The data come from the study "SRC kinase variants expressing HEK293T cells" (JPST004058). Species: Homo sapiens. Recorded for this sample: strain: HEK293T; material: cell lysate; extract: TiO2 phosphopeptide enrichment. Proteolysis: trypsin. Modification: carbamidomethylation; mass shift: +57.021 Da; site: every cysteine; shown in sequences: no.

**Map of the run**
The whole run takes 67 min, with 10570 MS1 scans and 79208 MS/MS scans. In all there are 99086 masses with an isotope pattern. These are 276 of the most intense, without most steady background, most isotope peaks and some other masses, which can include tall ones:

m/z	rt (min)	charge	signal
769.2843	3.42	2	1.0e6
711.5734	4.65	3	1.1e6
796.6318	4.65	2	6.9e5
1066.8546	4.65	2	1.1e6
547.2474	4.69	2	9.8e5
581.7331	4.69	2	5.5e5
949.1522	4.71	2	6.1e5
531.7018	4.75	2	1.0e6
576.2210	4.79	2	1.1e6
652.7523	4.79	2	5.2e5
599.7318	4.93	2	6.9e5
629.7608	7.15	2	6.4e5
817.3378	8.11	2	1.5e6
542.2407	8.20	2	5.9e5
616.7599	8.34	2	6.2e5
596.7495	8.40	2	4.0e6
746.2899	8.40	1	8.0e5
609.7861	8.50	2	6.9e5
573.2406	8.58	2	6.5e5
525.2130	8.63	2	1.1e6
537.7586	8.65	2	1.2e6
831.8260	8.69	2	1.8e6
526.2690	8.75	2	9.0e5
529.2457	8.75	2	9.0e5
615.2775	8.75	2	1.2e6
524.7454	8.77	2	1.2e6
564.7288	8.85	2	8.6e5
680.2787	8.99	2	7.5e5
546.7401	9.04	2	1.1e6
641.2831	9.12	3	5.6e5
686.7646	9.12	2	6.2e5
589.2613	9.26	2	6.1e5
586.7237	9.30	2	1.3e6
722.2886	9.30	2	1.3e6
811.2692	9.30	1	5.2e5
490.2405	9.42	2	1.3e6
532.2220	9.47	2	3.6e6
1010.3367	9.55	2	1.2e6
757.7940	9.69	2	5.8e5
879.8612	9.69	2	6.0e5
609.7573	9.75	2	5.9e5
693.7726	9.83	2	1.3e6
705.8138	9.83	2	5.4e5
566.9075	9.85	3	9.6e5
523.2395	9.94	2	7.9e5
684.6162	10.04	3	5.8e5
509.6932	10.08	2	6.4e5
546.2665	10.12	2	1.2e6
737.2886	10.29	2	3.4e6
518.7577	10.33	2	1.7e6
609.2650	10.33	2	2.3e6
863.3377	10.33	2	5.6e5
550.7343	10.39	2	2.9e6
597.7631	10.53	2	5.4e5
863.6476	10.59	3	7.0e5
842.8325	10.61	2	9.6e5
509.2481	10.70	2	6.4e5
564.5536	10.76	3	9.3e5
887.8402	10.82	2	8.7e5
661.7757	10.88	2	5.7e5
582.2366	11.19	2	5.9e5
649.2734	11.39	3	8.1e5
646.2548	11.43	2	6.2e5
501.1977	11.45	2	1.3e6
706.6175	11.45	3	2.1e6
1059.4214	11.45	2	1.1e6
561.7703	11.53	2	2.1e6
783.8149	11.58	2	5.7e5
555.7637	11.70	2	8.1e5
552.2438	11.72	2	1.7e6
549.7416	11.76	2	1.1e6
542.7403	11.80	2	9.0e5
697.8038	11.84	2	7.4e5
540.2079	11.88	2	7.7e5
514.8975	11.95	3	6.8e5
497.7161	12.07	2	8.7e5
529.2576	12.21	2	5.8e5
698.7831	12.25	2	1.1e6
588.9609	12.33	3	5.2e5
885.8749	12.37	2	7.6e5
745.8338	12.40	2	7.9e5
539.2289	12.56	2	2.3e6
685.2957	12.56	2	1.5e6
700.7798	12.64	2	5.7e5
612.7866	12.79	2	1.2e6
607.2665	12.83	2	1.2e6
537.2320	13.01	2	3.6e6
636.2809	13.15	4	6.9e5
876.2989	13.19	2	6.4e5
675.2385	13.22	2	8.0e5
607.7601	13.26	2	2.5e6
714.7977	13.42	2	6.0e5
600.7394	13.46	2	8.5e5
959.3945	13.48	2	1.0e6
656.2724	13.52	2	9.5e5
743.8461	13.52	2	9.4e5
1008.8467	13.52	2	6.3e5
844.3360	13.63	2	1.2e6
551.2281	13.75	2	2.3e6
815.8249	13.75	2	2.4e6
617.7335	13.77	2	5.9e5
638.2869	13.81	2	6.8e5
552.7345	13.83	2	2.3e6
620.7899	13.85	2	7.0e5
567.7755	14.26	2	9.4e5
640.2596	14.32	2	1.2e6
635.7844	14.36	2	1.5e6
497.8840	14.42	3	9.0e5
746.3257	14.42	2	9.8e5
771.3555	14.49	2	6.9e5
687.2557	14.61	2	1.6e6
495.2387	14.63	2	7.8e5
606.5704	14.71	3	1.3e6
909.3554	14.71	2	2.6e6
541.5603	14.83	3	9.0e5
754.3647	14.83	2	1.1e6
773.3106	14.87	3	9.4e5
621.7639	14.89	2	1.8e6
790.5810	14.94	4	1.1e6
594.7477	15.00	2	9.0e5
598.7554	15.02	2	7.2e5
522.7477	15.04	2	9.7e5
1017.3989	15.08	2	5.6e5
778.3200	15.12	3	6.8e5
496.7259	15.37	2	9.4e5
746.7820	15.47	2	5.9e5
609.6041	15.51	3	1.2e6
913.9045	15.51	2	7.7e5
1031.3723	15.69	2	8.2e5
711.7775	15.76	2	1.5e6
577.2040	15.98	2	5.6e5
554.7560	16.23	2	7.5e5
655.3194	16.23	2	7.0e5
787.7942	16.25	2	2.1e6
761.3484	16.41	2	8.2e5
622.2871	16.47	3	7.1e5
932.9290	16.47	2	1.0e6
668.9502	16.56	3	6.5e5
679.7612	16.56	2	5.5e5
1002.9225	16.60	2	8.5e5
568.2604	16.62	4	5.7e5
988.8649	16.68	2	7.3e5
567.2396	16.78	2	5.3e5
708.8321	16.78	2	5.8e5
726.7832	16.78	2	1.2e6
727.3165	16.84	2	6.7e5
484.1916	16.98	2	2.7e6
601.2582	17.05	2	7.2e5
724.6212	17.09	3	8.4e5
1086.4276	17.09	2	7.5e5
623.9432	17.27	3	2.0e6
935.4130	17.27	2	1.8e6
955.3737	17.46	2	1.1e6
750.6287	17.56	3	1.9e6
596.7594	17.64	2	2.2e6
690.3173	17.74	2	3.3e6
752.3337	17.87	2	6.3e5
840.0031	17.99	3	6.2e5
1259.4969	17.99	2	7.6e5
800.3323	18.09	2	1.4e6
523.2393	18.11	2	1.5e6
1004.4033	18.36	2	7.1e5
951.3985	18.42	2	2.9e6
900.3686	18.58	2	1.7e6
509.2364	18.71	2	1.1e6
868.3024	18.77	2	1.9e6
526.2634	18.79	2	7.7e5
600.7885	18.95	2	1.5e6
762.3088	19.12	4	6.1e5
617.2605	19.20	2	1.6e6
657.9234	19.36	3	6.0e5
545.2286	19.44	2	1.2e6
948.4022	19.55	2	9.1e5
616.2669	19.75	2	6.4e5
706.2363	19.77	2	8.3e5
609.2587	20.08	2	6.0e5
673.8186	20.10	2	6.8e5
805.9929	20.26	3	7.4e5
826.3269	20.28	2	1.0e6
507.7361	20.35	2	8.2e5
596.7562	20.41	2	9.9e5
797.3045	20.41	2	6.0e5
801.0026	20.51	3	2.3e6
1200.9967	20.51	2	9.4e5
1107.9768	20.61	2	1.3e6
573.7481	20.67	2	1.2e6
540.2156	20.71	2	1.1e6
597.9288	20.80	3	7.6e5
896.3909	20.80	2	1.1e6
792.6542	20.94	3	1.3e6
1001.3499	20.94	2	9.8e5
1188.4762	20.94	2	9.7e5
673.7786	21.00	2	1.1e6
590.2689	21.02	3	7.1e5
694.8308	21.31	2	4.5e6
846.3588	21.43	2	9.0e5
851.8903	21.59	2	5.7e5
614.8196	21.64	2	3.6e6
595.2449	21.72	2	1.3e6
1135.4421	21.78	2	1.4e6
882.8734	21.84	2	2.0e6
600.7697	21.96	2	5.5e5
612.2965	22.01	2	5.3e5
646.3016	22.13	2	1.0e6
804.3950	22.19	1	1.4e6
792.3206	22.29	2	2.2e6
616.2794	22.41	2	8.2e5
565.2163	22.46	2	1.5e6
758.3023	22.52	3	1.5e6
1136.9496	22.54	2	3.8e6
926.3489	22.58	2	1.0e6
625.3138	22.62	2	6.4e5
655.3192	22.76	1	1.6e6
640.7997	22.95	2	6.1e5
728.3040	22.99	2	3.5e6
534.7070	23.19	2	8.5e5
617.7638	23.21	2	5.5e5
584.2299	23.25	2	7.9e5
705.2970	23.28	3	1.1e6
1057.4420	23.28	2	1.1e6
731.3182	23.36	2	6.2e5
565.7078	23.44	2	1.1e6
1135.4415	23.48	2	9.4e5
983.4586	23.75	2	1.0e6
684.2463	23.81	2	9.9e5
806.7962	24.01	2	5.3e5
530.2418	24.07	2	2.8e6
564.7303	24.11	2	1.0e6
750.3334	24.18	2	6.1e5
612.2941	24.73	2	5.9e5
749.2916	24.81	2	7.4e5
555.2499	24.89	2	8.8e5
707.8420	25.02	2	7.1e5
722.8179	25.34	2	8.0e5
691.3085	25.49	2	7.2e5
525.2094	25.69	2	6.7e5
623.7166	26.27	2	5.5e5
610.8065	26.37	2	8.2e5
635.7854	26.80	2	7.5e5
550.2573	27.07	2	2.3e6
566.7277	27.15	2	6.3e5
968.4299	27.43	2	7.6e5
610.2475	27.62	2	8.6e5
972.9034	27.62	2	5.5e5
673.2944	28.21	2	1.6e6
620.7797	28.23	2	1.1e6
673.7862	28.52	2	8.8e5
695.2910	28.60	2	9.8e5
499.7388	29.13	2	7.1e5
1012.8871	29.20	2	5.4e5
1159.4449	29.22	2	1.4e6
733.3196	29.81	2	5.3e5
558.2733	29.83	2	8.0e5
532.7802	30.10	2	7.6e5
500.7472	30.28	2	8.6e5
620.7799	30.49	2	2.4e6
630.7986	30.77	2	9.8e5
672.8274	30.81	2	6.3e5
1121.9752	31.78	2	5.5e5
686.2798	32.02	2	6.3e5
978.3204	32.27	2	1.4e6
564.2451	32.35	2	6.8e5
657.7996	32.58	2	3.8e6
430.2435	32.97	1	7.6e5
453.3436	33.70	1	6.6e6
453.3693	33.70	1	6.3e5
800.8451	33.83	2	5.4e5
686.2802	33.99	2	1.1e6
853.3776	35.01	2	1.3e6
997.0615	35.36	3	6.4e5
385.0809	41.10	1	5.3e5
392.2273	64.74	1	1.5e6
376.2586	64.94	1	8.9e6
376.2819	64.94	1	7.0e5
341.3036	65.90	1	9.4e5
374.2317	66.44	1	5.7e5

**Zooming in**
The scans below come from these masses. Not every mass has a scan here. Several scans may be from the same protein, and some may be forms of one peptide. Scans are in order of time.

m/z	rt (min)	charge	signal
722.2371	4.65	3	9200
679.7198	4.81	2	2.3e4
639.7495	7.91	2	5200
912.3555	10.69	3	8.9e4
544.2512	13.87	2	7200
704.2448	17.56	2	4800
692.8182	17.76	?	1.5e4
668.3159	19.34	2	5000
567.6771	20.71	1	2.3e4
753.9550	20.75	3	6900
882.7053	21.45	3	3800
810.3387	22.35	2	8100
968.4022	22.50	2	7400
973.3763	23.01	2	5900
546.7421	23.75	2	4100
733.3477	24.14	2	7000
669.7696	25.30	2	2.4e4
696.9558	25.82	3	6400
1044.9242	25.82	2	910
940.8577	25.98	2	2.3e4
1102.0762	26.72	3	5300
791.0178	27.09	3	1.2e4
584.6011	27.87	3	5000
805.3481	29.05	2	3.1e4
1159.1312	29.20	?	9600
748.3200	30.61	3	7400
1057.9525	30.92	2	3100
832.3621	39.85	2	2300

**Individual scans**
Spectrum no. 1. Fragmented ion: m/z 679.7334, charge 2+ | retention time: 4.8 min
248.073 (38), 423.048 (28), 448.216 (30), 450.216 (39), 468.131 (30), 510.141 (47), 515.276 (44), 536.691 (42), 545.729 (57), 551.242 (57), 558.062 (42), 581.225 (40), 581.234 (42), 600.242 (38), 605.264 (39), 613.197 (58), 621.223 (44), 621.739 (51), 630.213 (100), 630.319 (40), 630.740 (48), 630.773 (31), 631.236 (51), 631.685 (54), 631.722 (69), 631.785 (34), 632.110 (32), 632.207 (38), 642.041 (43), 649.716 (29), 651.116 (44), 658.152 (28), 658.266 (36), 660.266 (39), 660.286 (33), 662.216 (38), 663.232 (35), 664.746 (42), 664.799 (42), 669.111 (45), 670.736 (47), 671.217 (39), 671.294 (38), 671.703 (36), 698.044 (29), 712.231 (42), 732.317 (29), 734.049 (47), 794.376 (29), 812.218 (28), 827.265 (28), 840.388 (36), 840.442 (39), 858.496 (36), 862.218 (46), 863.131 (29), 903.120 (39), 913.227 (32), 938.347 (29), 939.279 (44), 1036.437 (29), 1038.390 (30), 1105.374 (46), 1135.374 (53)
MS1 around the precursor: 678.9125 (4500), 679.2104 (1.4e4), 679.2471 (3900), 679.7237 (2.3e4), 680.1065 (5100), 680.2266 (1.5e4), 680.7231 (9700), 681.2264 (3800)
Annotation: 468.13 -> b3, 913.23 -> b6, 515.28 -> y4-H3PO4, 630.74 -> p-H3PO4++, 670.74 -> p-H2O++, 671.22 -> p-NH3++, 631.24 -> p-H3PO4++ 13C
Candidate: S[Phospho]HYYDS[Phospho]DRR - leaning; or S[Phospho]HYY[Phospho]DSDRR - doubtful
Positional isomers that this scan does not fully resolve.
Protein: Histone-lysine N-methyltransferase SETD2 (SETD2, Q9BYW2)

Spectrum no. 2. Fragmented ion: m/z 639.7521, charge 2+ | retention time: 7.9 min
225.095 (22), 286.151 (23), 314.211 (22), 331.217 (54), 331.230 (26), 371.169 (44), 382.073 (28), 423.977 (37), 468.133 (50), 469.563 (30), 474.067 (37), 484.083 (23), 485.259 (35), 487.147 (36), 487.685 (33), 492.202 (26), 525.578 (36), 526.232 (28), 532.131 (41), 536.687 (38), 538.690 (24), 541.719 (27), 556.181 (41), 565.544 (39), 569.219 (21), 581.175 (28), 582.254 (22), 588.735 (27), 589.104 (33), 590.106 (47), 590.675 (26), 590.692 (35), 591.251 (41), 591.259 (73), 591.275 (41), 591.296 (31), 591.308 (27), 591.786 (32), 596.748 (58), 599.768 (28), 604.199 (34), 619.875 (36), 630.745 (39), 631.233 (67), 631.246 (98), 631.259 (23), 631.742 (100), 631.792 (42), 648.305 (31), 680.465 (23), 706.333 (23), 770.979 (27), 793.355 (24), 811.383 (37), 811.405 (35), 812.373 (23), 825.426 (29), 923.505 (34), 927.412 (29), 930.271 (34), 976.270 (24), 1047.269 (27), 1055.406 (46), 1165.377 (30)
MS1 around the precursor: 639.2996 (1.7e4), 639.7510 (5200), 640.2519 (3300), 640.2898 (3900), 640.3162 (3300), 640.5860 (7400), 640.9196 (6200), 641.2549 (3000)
Annotation: 331.22 -> y2, 648.31 -> y5, 811.38 -> y6, 468.13 -> b3, 793.36 -> y6-H2O, 930.27 -> b7-H2O, 630.75 -> p-H2O++, 631.23 -> p-NH3++
Candidate: S[Phospho]HYYDSDRR - tentative; or SHY[Phospho]YDSDRR - tentative
Positional isomers that this scan does not fully resolve.
Protein: Histone-lysine N-methyltransferase SETD2 (SETD2, Q9BYW2)

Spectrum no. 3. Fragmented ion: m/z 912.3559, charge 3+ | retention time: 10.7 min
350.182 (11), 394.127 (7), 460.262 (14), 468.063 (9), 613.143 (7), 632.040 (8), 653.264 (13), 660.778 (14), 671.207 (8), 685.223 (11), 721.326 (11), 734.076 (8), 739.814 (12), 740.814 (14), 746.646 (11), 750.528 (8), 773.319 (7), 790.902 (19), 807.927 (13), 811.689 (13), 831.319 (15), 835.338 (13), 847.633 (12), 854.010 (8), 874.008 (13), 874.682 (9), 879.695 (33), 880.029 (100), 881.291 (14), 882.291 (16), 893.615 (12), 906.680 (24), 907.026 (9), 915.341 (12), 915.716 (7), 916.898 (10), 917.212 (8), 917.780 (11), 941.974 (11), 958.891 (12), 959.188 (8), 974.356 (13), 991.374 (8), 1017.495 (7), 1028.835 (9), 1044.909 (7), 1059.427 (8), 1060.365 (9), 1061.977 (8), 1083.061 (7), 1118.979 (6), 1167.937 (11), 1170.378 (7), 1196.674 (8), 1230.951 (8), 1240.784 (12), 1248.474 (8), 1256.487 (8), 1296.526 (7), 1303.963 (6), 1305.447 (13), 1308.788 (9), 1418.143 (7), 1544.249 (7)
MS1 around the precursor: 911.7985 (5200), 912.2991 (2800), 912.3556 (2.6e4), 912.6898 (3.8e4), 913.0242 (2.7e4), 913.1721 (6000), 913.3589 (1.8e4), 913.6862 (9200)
Annotation: 660.78 -> y11++, 739.81 -> y13++, 1118.98 -> y20++, 874.01 -> y23+++, 915.34 -> b17++, 879.70 -> p-H3PO4+++, 906.68 -> p-NH3+++, 880.03 -> p-H3PO4+++ 13C
Candidate: DTDS[Phospho]DREAGTETGGENNDKEEEEK - tentative; or DT[Phospho]DSDREAGTETGGENNDKEEEEK - doubtful
Positional isomers that this scan does not fully resolve.
Protein: Histone-lysine N-methyltransferase EZH2 (EZH2, Q15910), if the peptide is right

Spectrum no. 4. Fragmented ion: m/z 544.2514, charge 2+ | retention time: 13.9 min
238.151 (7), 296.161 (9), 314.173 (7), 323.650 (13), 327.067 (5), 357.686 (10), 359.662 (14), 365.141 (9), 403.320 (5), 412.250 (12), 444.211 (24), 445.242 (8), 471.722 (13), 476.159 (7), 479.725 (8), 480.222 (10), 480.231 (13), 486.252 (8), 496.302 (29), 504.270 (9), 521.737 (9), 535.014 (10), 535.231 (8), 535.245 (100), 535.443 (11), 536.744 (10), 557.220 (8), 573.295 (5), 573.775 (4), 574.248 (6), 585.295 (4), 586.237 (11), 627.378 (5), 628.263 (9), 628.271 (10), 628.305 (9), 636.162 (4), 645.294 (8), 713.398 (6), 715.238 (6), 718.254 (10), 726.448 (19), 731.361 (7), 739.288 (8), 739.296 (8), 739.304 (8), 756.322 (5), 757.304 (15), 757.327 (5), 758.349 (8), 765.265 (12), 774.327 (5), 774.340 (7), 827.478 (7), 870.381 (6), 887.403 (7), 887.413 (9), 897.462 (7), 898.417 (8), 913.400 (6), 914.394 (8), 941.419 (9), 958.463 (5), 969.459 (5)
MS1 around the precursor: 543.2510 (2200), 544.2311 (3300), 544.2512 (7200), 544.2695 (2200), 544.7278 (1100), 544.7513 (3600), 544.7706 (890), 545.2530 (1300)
Annotation: 574.25 -> y3, 645.29 -> y4, 774.33 -> y5, 887.41 -> y6, 444.21 -> y6++, 958.46 -> y7, 479.73 -> y7++, 314.17 -> b3, 557.22 -> y3-NH3, 628.26 -> y4-NH3, 756.32 -> y5-H2O, 757.30 -> y5-NH3, 870.38 -> y6-NH3, 941.42 -> y7-NH3, 296.16 -> b3-H2O, 535.25 -> p-H2O++, 480.22 -> y7++ 13C
Candidate: EALEAY[Phospho]RR - confident
Protein: DNA polymerase epsilon subunit 3 (POLE3, Q9NRF9)

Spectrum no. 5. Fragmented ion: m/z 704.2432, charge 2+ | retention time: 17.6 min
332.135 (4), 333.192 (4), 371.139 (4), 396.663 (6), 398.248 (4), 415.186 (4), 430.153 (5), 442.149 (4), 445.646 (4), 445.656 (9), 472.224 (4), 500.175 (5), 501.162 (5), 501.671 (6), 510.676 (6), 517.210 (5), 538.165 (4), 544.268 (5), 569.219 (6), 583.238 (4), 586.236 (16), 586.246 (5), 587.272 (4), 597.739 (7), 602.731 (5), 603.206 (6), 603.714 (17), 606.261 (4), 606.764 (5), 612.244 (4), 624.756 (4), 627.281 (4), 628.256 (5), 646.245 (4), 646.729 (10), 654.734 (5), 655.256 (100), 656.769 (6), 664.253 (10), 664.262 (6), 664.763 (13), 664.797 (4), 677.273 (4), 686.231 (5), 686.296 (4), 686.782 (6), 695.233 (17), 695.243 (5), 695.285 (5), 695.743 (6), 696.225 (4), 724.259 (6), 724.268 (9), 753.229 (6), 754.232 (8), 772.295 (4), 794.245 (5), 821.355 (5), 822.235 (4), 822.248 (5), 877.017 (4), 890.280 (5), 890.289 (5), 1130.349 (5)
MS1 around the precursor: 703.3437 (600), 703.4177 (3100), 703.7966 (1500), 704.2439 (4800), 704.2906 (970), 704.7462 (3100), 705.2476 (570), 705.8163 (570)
Annotation: 586.24 -> y4, 753.23 -> y5, 890.29 -> y6, 445.66 -> y6++, 603.21 -> y8++, 646.73 -> y9++, 655.26 -> b5, 822.25 -> b6, 569.22 -> y4-NH3, 396.66 -> y6-H3PO4++, 501.16 -> y7-H2O++, 597.74 -> y9-H3PO4++, 371.14 -> b3-H2O, 500.18 -> b4-H2O, 724.27 -> b6-H3PO4, 794.25 -> a6, 695.23 -> p-H2O++
Candidate: DSWEHS[Phospho]PY[Phospho]AR - confident
Protein: RNA-binding protein 20 (RBM20, Q5T481)

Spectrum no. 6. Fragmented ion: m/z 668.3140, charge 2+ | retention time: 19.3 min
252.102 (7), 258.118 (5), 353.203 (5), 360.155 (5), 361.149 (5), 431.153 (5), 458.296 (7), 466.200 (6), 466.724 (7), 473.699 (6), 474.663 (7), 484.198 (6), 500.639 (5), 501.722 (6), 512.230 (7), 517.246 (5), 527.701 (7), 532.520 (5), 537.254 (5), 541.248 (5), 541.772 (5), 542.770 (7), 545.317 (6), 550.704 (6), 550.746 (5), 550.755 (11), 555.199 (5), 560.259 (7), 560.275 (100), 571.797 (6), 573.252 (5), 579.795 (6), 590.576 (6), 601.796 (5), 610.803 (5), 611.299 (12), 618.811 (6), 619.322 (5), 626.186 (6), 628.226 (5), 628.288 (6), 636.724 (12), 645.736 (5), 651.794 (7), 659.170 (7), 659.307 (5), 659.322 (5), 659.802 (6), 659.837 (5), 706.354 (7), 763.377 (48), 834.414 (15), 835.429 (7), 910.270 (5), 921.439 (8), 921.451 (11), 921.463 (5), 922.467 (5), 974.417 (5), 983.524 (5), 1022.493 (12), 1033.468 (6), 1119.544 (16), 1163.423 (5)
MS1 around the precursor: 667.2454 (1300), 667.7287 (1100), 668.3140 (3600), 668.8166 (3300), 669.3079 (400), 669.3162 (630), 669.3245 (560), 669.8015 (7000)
Annotation: 706.35 -> y6, 763.38 -> y7, 834.41 -> y8, 921.44 -> y9, 1022.49 -> y10, 1119.54 -> y11, 560.28 -> y11++, 610.80 -> y12++, 573.25 -> b6, 601.80 -> y12-H2O++, 484.20 -> b5-H2O, 659.31 -> p-H2O++, 659.80 -> p-NH3++
Candidate: DTPTSAGPNSFNK - confident
Protein: PEST proteolytic signal-containing nuclear protein (PCNP, Q8WW12)

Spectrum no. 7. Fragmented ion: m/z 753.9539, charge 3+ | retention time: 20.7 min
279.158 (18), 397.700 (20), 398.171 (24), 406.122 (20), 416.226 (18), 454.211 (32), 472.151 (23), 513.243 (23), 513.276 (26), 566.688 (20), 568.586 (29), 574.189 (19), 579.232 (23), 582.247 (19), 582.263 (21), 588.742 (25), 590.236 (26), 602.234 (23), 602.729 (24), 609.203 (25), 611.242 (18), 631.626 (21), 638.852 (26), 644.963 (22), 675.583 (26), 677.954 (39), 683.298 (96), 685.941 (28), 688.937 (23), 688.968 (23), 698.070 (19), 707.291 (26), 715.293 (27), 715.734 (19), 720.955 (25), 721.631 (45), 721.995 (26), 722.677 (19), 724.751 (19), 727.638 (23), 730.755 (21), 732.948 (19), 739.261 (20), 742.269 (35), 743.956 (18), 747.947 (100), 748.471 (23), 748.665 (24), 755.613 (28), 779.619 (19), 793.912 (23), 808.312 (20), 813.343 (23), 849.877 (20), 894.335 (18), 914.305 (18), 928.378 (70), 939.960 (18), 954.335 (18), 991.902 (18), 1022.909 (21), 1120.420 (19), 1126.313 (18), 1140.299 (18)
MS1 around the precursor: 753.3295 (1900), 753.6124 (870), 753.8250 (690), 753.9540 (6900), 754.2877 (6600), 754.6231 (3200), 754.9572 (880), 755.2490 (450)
Annotation: 416.23 -> y4, 513.28 -> y5, 742.27 -> b13++, 579.23 -> y11-H2O++, 747.95 -> p-H2O+++
Candidate: S[Phospho]HTPSFTSCSSSHS[Phospho]PPGPSR - doubtful; or SHTPSFTSCSS[Phospho]SHS[Phospho]PPGPSR - doubtful; or SHTPSFTSCSSS[Phospho]HS[Phospho]PPGPSR - doubtful; or SHTPSFTSCS[Phospho]SSHS[Phospho]PPGPSR - doubtful
Positional isomers that this scan does not fully resolve.
Protein: RNA-binding protein 20 (RBM20, Q5T481), if the peptide is right

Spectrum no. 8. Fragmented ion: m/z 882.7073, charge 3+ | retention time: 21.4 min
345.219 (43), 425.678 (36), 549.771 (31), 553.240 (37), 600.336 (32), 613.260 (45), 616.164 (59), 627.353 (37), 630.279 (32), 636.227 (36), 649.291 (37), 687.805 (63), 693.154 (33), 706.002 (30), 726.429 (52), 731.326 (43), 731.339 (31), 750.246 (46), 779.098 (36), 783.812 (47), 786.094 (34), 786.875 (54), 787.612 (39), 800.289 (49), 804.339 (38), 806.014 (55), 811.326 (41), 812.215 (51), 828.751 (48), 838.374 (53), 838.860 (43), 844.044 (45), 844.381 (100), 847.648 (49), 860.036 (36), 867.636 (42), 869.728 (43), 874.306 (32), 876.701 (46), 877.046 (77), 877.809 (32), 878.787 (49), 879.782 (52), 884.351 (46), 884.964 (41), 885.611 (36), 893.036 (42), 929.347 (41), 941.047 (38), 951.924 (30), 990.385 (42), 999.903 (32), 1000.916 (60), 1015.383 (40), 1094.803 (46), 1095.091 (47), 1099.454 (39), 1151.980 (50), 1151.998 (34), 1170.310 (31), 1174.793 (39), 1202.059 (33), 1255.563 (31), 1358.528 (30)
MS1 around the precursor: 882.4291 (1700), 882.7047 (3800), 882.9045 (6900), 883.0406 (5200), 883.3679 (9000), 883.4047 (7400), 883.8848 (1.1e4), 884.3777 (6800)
Annotation: 345.22 -> y3, 600.34 -> y6, 553.24 -> y10++, 687.81 -> y13++, 731.33 -> y14++, 999.90 -> y19++, 1099.45 -> y21-NH3++, 630.28 -> b7-H2O, 804.34 -> b9-H3PO4, 1015.38 -> b20-NH3++, 876.70 -> p-H2O+++
Candidate: GSSLSSESS[Phospho]PVSSPATNHSS[Phospho]PASTPK - doubtful; or GSSLSSES[Phospho]SPVSSPATNHSS[Phospho]PASTPK - doubtful; or GSSLSS[Phospho]ESSPVSSPATNHSS[Phospho]PASTPK - doubtful; or GSSLSSESS[Phospho]PVSSPATNHS[Phospho]SPASTPK - doubtful
Positional isomers that this scan does not fully resolve.
Protein: Genetic suppressor element 1 (GSE1, Q14687), if the peptide is right

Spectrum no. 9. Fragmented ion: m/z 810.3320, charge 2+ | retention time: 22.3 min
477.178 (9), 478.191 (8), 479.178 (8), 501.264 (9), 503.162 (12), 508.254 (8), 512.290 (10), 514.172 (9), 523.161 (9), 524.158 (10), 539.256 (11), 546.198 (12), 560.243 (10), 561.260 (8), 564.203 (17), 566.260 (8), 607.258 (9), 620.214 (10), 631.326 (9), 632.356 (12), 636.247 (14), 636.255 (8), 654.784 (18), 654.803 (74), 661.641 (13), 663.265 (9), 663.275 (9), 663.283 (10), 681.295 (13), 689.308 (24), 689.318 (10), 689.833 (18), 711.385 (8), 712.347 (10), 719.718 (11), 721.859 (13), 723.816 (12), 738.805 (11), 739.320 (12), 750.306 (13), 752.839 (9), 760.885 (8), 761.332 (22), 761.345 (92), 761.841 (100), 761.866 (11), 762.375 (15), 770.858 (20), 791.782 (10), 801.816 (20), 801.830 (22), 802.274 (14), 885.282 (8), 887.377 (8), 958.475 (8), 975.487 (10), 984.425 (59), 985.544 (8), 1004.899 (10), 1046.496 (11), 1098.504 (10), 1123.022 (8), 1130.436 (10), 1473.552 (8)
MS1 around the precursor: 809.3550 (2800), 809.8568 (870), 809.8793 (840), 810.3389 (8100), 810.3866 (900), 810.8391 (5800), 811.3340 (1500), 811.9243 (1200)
Annotation: 477.18 -> y3, 564.20 -> y4, 663.28 -> y5, 750.31 -> y6, 887.38 -> y7, 984.43 -> y8, 654.80 -> y11++, 523.16 -> b5, 636.25 -> b6, 1473.55 -> b13, 546.20 -> y4-H2O, 689.32 -> y12-H3PO4++, 958.48 -> b10-H3PO4, 607.26 -> b12-NH3++, 761.35 -> p-H3PO4++, 801.82 -> p-NH3++, 508.25 -> internal PHSVS, 761.84 -> p-H3PO4++ 13C
Candidate: SGS[Phospho]PNLPHSVSSY[Phospho]K - confident
Protein: RNA-binding protein 20 (RBM20, Q5T481)

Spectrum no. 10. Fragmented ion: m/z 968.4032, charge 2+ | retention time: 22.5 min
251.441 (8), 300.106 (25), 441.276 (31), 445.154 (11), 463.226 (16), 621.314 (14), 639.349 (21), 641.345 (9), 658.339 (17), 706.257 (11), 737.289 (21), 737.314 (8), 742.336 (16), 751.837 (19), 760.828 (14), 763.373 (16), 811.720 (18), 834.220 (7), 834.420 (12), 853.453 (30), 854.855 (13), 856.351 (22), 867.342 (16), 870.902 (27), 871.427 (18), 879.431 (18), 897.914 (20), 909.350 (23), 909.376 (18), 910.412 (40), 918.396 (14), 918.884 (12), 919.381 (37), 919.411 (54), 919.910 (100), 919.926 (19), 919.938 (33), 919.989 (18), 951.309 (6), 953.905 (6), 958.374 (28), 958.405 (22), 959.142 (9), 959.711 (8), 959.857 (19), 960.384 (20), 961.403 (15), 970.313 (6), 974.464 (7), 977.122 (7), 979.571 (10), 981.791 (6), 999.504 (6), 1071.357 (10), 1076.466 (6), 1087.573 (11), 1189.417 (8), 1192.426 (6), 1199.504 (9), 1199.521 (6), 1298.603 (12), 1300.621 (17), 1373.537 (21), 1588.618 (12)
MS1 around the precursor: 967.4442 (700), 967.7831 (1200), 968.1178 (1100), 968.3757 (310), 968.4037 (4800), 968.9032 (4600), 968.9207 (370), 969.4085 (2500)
Annotation: 763.37 -> y7, 834.42 -> y8, 1199.50 -> y11, 854.86 -> y15++, 737.29 -> b6, 919.41 -> p-H3PO4++, 919.91 -> p-H3PO4++ 13C
Candidate: NIGRDT[Phospho]PTS[Phospho]AGPNSFNK - leaning; or NIGRDT[Phospho]PT[Phospho]SAGPNSFNK - doubtful
Positional isomers that this scan does not fully resolve.
Protein: PEST proteolytic signal-containing nuclear protein (PCNP, Q8WW12)

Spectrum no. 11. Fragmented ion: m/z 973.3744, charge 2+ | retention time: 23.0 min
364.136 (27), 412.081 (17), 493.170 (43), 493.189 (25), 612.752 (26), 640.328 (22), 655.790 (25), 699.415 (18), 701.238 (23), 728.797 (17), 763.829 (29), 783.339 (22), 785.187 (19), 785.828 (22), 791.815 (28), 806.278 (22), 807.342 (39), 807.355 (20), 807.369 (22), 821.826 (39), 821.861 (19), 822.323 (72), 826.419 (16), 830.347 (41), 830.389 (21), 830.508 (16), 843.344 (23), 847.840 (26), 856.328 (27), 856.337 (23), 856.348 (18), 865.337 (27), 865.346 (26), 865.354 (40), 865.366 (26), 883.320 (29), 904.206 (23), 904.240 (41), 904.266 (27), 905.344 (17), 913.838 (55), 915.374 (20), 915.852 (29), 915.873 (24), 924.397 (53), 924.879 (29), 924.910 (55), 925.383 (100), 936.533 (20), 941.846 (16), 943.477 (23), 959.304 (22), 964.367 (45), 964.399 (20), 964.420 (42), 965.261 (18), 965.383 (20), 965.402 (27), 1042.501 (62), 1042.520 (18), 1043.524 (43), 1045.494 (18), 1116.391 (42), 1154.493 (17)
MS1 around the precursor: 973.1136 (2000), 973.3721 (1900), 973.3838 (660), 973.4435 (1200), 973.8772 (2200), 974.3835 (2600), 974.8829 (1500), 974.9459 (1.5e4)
Annotation: 364.14 -> y3, 493.17 -> y4, 904.24 -> y7, 1116.39 -> y9, 821.83 -> y14++, 865.34 -> y15++, 915.85 -> y16++, 830.35 -> b8, 1042.50 -> b10, 791.82 -> b14++, 856.34 -> b15++, 913.84 -> b16++, 806.28 -> y7-H3PO4, 905.34 -> y8-H3PO4, 807.34 -> b15-H3PO4++, 924.40 -> p-H3PO4++, 964.37 -> p-H2O++, 640.33 -> internal PDKGEL, 822.32 -> y14++ 13C
Candidate: DTSPDKGELVS[Phospho]DEEEDT - confident
Protein: TBC1 domain family member 2B (TBC1D2B, Q9UPU7)

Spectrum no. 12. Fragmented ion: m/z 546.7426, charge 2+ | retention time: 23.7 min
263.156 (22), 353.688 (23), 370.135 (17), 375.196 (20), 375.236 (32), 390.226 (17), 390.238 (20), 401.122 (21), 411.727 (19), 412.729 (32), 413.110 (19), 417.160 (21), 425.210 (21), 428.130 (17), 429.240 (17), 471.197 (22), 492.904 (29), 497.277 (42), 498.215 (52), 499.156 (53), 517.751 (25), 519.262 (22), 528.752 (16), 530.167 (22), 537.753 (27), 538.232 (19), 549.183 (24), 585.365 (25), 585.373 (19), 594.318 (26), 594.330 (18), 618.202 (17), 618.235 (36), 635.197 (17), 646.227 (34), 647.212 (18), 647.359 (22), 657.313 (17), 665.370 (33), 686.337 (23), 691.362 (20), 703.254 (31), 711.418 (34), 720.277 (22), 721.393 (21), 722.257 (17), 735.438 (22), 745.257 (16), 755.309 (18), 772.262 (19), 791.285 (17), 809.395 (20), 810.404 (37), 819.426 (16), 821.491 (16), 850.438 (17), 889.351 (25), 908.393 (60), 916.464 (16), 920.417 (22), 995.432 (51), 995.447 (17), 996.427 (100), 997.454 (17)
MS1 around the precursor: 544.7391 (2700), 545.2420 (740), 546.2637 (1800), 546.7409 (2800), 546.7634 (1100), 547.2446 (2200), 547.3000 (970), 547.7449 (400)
Annotation: 390.24 -> y4, 594.33 -> y6, 665.37 -> y7, 908.39 -> y8, 995.43 -> y9, 498.22 -> y9++, 499.16 -> b4, 646.23 -> b5, 703.25 -> b6, 889.35 -> b8, 429.24 -> y5-H2O, 647.36 -> y7-H2O, 772.26 -> b7-H2O, 618.24 -> a5, 538.23 -> p-NH3++
Candidate: PSY[Phospho]AFGSVGK - confident
Protein: Peptidyl-prolyl cis-trans isomerase FKBP4 (FKBP4, Q02790)

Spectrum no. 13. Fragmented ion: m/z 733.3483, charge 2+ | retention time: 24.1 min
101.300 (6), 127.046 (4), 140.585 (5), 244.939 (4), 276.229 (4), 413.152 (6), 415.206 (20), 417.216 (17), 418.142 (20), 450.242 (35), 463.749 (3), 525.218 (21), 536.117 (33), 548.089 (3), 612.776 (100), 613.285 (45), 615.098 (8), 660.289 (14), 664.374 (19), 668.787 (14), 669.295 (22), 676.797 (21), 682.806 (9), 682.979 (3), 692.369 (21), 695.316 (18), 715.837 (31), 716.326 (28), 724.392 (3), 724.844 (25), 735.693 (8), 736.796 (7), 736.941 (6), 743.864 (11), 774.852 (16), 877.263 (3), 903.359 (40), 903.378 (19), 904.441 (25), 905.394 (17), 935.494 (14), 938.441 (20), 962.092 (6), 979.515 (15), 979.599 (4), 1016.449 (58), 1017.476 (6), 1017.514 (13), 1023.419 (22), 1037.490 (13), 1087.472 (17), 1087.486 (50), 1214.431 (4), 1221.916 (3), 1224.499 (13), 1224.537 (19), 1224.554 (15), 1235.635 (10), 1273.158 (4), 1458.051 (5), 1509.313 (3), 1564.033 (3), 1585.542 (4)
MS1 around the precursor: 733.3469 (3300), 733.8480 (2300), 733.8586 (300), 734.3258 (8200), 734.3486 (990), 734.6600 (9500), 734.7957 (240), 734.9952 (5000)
Annotation: 418.14 -> y2, 903.36 -> y6, 1016.45 -> y7, 1087.49 -> y8, 1224.54 -> y9, 612.78 -> y9++, 676.80 -> y10++, 450.24 -> b4, 692.37 -> b6, 664.37 -> a6, 724.84 -> p-NH3++
Candidate: LQHALEDQIY[Phospho]R - confident
Protein: Nonsense-mediated mRNA decay factor SMG8 (SMG8, Q8ND04)

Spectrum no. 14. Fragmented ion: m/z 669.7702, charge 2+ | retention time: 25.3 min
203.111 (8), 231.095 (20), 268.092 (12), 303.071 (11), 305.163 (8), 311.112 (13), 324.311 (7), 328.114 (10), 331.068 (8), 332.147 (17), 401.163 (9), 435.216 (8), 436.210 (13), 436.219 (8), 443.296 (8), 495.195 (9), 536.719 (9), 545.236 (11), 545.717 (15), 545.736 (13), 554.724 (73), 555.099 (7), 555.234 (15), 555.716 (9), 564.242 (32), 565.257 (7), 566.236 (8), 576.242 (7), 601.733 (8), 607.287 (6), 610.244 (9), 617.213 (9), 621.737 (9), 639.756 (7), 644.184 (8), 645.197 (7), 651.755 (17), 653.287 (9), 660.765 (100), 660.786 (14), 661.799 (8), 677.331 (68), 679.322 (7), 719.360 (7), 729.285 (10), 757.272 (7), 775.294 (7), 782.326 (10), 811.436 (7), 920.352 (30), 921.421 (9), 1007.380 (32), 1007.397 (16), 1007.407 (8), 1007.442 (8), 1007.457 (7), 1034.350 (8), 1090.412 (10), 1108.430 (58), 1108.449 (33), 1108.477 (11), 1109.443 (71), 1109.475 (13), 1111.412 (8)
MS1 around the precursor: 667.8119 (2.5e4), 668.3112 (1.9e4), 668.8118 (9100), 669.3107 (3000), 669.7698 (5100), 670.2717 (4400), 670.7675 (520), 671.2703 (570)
Annotation: 564.24 -> y4, 677.33 -> y5, 920.35 -> y6, 1007.40 -> y7, 1108.43 -> y8, 554.72 -> y8++, 231.10 -> b2, 332.15 -> b3, 775.29 -> b6, 495.20 -> y7-H2O++, 1090.41 -> y8-H2O, 545.72 -> y8-H2O++, 610.24 -> y9-H2O++, 401.16 -> b4-H2O, 644.18 -> b5-H2O, 757.27 -> b6-H2O, 660.77 -> p-H2O++, 331.07 -> internal SY[Phospho], 1109.44 -> y8 13C
Candidate: TETSY[Phospho]LEMER - confident
Protein: Histone-lysine N-methyltransferase SETD2 (SETD2, Q9BYW2)

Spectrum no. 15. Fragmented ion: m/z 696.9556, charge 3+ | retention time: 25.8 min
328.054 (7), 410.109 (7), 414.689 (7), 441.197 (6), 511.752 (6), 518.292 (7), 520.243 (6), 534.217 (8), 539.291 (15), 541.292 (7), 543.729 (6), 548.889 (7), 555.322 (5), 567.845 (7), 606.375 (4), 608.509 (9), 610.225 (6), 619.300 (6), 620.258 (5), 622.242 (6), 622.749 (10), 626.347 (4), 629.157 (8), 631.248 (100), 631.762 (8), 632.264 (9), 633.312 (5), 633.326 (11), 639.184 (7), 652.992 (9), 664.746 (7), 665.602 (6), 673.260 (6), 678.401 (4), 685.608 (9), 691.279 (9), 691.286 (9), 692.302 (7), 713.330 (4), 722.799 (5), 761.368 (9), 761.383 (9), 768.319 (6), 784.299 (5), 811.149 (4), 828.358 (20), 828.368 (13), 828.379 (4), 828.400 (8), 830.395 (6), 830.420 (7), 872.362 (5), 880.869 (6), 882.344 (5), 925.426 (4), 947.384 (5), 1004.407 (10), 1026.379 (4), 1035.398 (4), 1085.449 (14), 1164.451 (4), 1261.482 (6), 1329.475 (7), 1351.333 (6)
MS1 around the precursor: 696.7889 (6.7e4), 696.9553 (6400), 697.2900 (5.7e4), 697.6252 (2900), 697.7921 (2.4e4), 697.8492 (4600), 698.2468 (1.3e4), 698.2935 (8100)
Annotation: 518.29 -> y4, 633.33 -> y5, 761.38 -> y6, 1004.41 -> y7, 1164.45 -> y8, 1261.48 -> y9, 631.25 -> y9++, 880.87 -> y13++, 539.29 -> b5, 828.37 -> b7, 414.69 -> b7++, 925.43 -> b8, 1085.45 -> b9, 664.75 -> b10++, 622.24 -> y9-H2O++, 534.22 -> b9-H2O++, 691.28 -> p-NH3+++
Candidate: DGRPLCEPCY[Phospho]QDTLER - confident
Protein: Filamin-binding LIM protein 1 (FBLIM1, Q8WUP2)

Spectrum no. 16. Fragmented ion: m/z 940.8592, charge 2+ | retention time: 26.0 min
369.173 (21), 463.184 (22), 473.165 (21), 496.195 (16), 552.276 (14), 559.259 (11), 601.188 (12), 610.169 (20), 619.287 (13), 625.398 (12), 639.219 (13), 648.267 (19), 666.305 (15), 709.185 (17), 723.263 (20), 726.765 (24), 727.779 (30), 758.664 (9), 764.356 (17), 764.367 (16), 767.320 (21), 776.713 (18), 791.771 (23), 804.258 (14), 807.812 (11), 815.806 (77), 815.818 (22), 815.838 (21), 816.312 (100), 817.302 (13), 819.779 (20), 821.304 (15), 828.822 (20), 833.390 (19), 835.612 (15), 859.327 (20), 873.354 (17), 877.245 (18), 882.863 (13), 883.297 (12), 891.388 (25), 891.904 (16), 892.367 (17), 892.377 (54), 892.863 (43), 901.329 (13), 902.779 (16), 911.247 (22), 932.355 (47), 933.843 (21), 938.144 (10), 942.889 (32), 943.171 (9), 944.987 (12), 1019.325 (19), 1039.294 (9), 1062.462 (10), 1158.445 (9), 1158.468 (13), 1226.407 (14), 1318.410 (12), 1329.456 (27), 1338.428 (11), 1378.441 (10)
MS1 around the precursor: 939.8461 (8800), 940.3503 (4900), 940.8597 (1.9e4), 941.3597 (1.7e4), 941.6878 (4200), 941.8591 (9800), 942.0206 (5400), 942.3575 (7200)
Annotation: 552.28 -> y4, 666.31 -> y5, 1158.45 -> y9, 815.81 -> y13++, 859.33 -> y14++, 463.18 -> b4, 723.26 -> b6, 1329.46 -> b11, 932.36 -> p-NH3++, 816.31 -> y13++ 13C
Candidate: YSPDEMNNS[Phospho]PNFEEK - fairly confident
Protein: Genetic suppressor element 1 (GSE1, Q14687)

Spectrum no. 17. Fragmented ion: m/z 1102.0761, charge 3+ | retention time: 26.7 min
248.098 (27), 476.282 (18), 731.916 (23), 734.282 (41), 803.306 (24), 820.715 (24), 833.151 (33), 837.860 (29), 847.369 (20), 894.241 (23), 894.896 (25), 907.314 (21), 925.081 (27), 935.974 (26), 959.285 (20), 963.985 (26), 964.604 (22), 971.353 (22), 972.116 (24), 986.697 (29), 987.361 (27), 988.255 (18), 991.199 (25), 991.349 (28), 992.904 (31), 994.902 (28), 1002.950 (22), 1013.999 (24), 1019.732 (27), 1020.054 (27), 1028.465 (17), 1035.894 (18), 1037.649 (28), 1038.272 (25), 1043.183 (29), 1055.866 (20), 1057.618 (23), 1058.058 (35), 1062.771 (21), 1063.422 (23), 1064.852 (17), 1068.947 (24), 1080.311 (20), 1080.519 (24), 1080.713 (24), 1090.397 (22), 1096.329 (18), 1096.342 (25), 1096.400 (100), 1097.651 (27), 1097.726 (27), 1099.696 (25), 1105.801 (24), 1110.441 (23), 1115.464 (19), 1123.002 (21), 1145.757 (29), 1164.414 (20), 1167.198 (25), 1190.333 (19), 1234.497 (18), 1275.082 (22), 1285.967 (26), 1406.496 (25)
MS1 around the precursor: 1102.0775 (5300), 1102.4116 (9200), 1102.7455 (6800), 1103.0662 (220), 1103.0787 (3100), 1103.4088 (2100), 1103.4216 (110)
Annotation: 734.28 -> y6, 971.35 -> b15++, 1164.41 -> b18++, 1285.97 -> b20++, 1406.50 -> b22-NH3++, 1096.40 -> p-NH3+++
Candidate: S[Phospho]RDEDNDEDEERLEEEEQNEEEEVDN - tentative
Protein: DNA polymerase epsilon subunit 3 (POLE3, Q9NRF9), if the peptide is right

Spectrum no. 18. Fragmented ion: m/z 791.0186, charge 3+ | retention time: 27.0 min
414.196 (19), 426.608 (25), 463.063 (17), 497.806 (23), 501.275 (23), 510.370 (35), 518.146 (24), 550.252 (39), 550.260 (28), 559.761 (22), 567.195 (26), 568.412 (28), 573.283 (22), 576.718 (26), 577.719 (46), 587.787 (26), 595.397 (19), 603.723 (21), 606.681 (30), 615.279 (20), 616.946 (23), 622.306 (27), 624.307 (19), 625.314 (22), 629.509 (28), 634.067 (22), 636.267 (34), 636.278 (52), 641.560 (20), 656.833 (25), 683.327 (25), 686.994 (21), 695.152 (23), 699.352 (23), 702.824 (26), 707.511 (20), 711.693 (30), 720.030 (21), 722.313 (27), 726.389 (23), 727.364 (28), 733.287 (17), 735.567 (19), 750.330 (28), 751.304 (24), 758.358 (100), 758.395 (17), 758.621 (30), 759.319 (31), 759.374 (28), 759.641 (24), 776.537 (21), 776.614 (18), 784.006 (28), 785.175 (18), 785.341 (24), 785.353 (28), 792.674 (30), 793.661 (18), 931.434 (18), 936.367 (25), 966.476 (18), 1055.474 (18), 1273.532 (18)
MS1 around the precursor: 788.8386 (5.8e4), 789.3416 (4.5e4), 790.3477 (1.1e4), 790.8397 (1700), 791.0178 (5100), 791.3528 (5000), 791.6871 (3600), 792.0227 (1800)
Annotation: 624.31 -> y5, 615.28 -> y10++, 636.27 -> b10++, 1055.47 -> b17++, 759.37 -> y13-H3PO4++, 414.20 -> b4-H3PO4, 758.36 -> p-H3PO4+++, 785.34 -> p-NH3+++
Candidate: KSES[Phospho]PFRETEPLVS[Phospho]PHQDK - tentative; or KS[Phospho]ESPFRETEPLVS[Phospho]PHQDK - doubtful; or KSESPFRET[Phospho]EPLVS[Phospho]PHQDK - doubtful
Positional isomers that this scan does not fully resolve.
Protein: Histone-lysine N-methyltransferase SETD2 (SETD2, Q9BYW2)

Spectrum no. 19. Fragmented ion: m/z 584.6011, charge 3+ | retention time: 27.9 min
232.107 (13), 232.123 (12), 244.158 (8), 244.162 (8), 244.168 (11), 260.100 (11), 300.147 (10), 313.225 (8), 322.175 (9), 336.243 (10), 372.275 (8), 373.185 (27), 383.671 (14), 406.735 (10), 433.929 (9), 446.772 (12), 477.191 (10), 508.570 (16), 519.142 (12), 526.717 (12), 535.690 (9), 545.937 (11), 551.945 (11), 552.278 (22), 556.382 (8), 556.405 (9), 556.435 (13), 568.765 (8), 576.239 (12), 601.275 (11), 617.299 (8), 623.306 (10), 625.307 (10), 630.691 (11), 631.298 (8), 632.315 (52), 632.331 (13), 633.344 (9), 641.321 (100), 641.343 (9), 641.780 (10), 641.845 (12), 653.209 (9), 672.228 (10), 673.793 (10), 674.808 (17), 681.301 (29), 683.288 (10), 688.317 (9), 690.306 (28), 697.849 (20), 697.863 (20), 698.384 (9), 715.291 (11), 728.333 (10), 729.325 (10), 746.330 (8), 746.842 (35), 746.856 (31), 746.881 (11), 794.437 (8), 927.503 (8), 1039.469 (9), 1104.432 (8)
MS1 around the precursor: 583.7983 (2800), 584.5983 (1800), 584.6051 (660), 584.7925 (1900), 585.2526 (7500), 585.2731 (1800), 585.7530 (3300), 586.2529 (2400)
Annotation: 244.17 -> y2, 556.38 -> y5, 641.78 -> y11++, 690.31 -> y12++, 746.86 -> y13++, 373.19 -> b3, 728.33 -> b6, 641.32 -> y12-H3PO4++, 681.30 -> y12-H2O++, 697.86 -> y13-H3PO4++, 232.11 -> a2, 551.95 -> p-H3PO4+++, 313.23 -> internal LAK, 552.28 -> p-H3PO4+++ 13C
Candidate: CVLPEEDS[Phospho]GELAKPK - fairly confident
Protein: Serine-threonine kinase receptor-associated protein (STRAP, Q9Y3F4)

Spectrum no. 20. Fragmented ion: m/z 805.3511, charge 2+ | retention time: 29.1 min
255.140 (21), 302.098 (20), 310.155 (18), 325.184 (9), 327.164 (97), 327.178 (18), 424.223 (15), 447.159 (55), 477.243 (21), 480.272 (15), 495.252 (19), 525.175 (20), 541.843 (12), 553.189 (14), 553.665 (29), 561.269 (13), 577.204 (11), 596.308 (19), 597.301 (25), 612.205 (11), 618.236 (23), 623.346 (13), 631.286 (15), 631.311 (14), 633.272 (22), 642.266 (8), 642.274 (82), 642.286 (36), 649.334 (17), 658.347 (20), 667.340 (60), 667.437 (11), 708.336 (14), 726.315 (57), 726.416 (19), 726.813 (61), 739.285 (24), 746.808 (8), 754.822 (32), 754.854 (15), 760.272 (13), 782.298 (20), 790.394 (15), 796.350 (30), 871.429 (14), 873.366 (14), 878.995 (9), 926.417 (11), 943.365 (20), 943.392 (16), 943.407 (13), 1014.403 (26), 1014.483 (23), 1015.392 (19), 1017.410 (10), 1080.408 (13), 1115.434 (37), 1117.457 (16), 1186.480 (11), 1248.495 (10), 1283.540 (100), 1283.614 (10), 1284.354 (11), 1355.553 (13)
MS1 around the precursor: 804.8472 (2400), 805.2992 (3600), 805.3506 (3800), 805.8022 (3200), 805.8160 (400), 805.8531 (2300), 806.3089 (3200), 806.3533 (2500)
Annotation: 447.16 -> y3, 943.37 -> y7, 1014.40 -> y8, 1115.43 -> y9, 1186.48 -> y10, 1283.54 -> y11, 642.27 -> y11++, 726.32 -> y13++, 754.82 -> y14++, 327.16 -> b4, 424.22 -> b5, 495.25 -> b6, 596.31 -> b7, 667.34 -> b8, 871.43 -> b10, 633.27 -> y11-H2O++, 477.24 -> b6-H2O, 649.33 -> b8-H2O, 796.35 -> p-H2O++, 726.81 -> y13++ 13C
Candidate: TGPAPATAGFYEY[Phospho]GK - fairly confident; or TGPAPATAGFY[Phospho]EYGK - doubtful
Positional isomers that this scan does not fully resolve.
Protein: RNA-binding protein 20 (RBM20, Q5T481)

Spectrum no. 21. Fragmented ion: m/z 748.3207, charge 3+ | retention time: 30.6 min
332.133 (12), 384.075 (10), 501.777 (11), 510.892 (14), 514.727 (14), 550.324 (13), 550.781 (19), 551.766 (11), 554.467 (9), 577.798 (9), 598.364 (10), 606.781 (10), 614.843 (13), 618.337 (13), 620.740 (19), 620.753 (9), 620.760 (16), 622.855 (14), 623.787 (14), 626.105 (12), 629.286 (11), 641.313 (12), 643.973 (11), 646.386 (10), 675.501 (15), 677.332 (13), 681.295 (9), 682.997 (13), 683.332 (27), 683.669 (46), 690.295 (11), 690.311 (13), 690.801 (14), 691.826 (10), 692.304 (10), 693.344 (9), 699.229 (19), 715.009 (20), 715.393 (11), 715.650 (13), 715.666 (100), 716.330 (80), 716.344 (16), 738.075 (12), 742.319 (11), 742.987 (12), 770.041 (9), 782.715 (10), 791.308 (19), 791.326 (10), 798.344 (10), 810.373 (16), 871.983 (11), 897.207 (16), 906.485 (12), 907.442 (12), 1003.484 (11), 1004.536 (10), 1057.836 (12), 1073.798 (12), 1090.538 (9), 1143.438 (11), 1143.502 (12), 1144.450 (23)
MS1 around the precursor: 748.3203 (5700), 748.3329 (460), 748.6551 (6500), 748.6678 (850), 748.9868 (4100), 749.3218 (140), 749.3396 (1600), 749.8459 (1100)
Annotation: 791.31 -> y6, 384.08 -> b3, 1143.44 -> b9, 620.75 -> b10++, 693.34 -> y6-H3PO4, 501.78 -> y9-H3PO4++, 715.67 -> p-H3PO4+++, 742.32 -> p-H2O+++
Candidate: SES[Phospho]PFRETEPLVS[Phospho]PHQDK - tentative; or S[Phospho]ESPFRETEPLVS[Phospho]PHQDK - doubtful
Positional isomers that this scan does not fully resolve.
Protein: Histone-lysine N-methyltransferase SETD2 (SETD2, Q9BYW2), if the peptide is right

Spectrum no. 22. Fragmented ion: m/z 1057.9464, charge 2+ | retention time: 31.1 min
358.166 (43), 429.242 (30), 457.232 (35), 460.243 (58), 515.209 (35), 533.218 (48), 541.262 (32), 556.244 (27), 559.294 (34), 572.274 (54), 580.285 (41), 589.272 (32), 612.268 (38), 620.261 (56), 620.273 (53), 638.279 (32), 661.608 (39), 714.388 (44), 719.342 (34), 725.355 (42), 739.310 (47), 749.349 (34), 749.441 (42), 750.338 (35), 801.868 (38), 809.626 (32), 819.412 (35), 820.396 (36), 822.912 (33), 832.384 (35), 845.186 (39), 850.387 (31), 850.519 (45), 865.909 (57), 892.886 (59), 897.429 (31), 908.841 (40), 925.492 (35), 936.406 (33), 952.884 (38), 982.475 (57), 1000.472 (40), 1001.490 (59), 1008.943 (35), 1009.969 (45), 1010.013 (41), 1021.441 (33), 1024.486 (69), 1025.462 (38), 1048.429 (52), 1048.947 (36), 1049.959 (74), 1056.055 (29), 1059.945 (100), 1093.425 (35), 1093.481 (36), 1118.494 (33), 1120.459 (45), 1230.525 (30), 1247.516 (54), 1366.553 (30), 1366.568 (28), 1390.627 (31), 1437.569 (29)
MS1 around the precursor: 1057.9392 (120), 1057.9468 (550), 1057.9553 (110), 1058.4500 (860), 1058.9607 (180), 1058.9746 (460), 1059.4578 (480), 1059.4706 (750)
Annotation: 1366.55 -> y11, 1437.57 -> y12, 892.89 -> y15++, 749.35 -> b8, 850.39 -> b9, 1093.43 -> b10, 589.27 -> b6-H2O, 832.38 -> b9-H2O, 1008.94 -> p-H3PO4++, 1048.95 -> p-H2O++
Candidate: GSEGYLAATY[Phospho]PTVGQTS[Phospho]PR - doubtful; or GSEGYLAATY[Phospho]PT[Phospho]VGQTSPR - doubtful; or GSEGYLAAT[Phospho]YPTVGQTS[Phospho]PR - doubtful; or GSEGYLAAT[Phospho]YPT[Phospho]VGQTSPR - doubtful
Positional isomers that this scan does not fully resolve.
Protein: Neurofibromin (NF1, P21359), if the peptide is right

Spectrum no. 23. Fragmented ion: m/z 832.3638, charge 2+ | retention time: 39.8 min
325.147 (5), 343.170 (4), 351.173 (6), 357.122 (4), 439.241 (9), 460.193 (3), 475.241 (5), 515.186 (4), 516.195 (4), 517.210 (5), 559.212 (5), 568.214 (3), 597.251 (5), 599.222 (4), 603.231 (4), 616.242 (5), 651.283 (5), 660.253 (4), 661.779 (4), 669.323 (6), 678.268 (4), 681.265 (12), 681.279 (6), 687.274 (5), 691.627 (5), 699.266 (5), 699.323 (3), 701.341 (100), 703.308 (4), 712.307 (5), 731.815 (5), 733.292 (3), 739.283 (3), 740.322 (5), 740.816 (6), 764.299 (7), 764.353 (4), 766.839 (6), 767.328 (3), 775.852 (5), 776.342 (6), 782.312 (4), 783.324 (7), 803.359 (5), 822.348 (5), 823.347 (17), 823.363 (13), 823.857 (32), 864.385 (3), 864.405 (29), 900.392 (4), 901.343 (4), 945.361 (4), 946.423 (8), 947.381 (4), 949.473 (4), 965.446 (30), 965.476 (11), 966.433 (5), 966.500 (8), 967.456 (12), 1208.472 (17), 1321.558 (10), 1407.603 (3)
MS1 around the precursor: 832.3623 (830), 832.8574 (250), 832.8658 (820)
Annotation: 475.24 -> y3, 701.34 -> y5, 864.41 -> y6, 965.45 -> y7, 1208.47 -> y8, 1321.56 -> y9, 740.32 -> y11++, 775.85 -> y12++, 699.27 -> b6, 703.31 -> y10-NH3++, 731.82 -> y11-NH3++, 766.84 -> y12-H2O++, 767.33 -> y12-NH3++, 325.15 -> b4-H2O, 681.27 -> b6-H2O, 782.31 -> b7-H2O, 945.36 -> b8-H2O, 823.36 -> p-H2O++, 823.86 -> p-NH3++, 357.12 -> internal LY[Phospho], 559.21 -> internal TLY[Phospho]T
Candidate: [Acetyl]-AAGTLY[Phospho]TYPENWR - confident
Protein: Elongation factor 1-gamma (EEF1G, P26641)

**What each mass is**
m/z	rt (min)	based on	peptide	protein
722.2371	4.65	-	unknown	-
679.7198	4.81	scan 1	S[Phospho]HYYDS[Phospho]DRR (site uncertain)	SETD2
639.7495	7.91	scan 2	S[Phospho]HYYDSDRR (site uncertain)	SETD2
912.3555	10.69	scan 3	DTDS[Phospho]DREAGTETGGENNDKEEEEK (only a guess)	EZH2, if the peptide is right
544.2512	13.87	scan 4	EALEAY[Phospho]RR	POLE3
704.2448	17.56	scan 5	DSWEHS[Phospho]PY[Phospho]AR	RBM20
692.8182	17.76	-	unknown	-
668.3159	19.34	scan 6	DTPTSAGPNSFNK	PCNP
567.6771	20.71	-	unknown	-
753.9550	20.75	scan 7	S[Phospho]HTPSFTSCSSSHS[Phospho]PPGPSR (only a guess)	RBM20, if the peptide is right
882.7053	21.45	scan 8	GSSLSSESS[Phospho]PVSSPATNHSS[Phospho]PASTPK (only a guess)	GSE1, if the peptide is right
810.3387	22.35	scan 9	SGS[Phospho]PNLPHSVSSY[Phospho]K	RBM20
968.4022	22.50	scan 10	NIGRDT[Phospho]PTS[Phospho]AGPNSFNK (site uncertain)	PCNP
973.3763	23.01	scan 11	DTSPDKGELVS[Phospho]DEEEDT	TBC1D2B
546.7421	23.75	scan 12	PSY[Phospho]AFGSVGK	FKBP4
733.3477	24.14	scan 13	LQHALEDQIY[Phospho]R	SMG8
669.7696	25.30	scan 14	TETSY[Phospho]LEMER	SETD2
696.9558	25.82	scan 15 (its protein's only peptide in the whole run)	DGRPLCEPCY[Phospho]QDTLER	FBLIM1 (rests on one peptide)
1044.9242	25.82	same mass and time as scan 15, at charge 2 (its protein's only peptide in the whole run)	DGRPLCEPCY[Phospho]QDTLER	FBLIM1 (rests on one peptide)
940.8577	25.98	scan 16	YSPDEMNNS[Phospho]PNFEEK	GSE1
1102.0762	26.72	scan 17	S[Phospho]RDEDNDEDEERLEEEEQNEEEEVDN (uncertain)	POLE3, if the peptide is right
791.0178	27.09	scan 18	KSES[Phospho]PFRETEPLVS[Phospho]PHQDK (site uncertain)	SETD2
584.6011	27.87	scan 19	CVLPEEDS[Phospho]GELAKPK	STRAP
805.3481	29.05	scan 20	TGPAPATAGFYEY[Phospho]GK (site uncertain)	RBM20
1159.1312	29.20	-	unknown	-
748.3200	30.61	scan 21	SES[Phospho]PFRETEPLVS[Phospho]PHQDK (only a guess)	SETD2, if the peptide is right
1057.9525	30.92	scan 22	GSEGYLAATY[Phospho]PTVGQTS[Phospho]PR (only a guess)	NF1, if the peptide is right
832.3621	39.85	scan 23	[Acetyl]-AAGTLY[Phospho]TYPENWR	EEF1G

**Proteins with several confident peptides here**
- Scans 1, 2, 14 and 18: 3 peptides of Histone-lysine N-methyltransferase SETD2 (SETD2, Q9BYW2). These scans cover residues 425-433, 497-506 and 741-759 of its 2564 residues. Scan 21 may belong here too.
- Scans 5, 9 and 20: 3 peptides of RNA-binding protein 20 (RBM20, Q5T481). These scans cover residues 219-233, 674-683 and 740-753 of its 1227 residues. Scan 7 may belong here too.
- Scans 6 and 10: 2 peptides of PEST proteolytic signal-containing nuclear protein (PCNP, Q8WW12). These scans cover residues 134-150 of its 178 residues.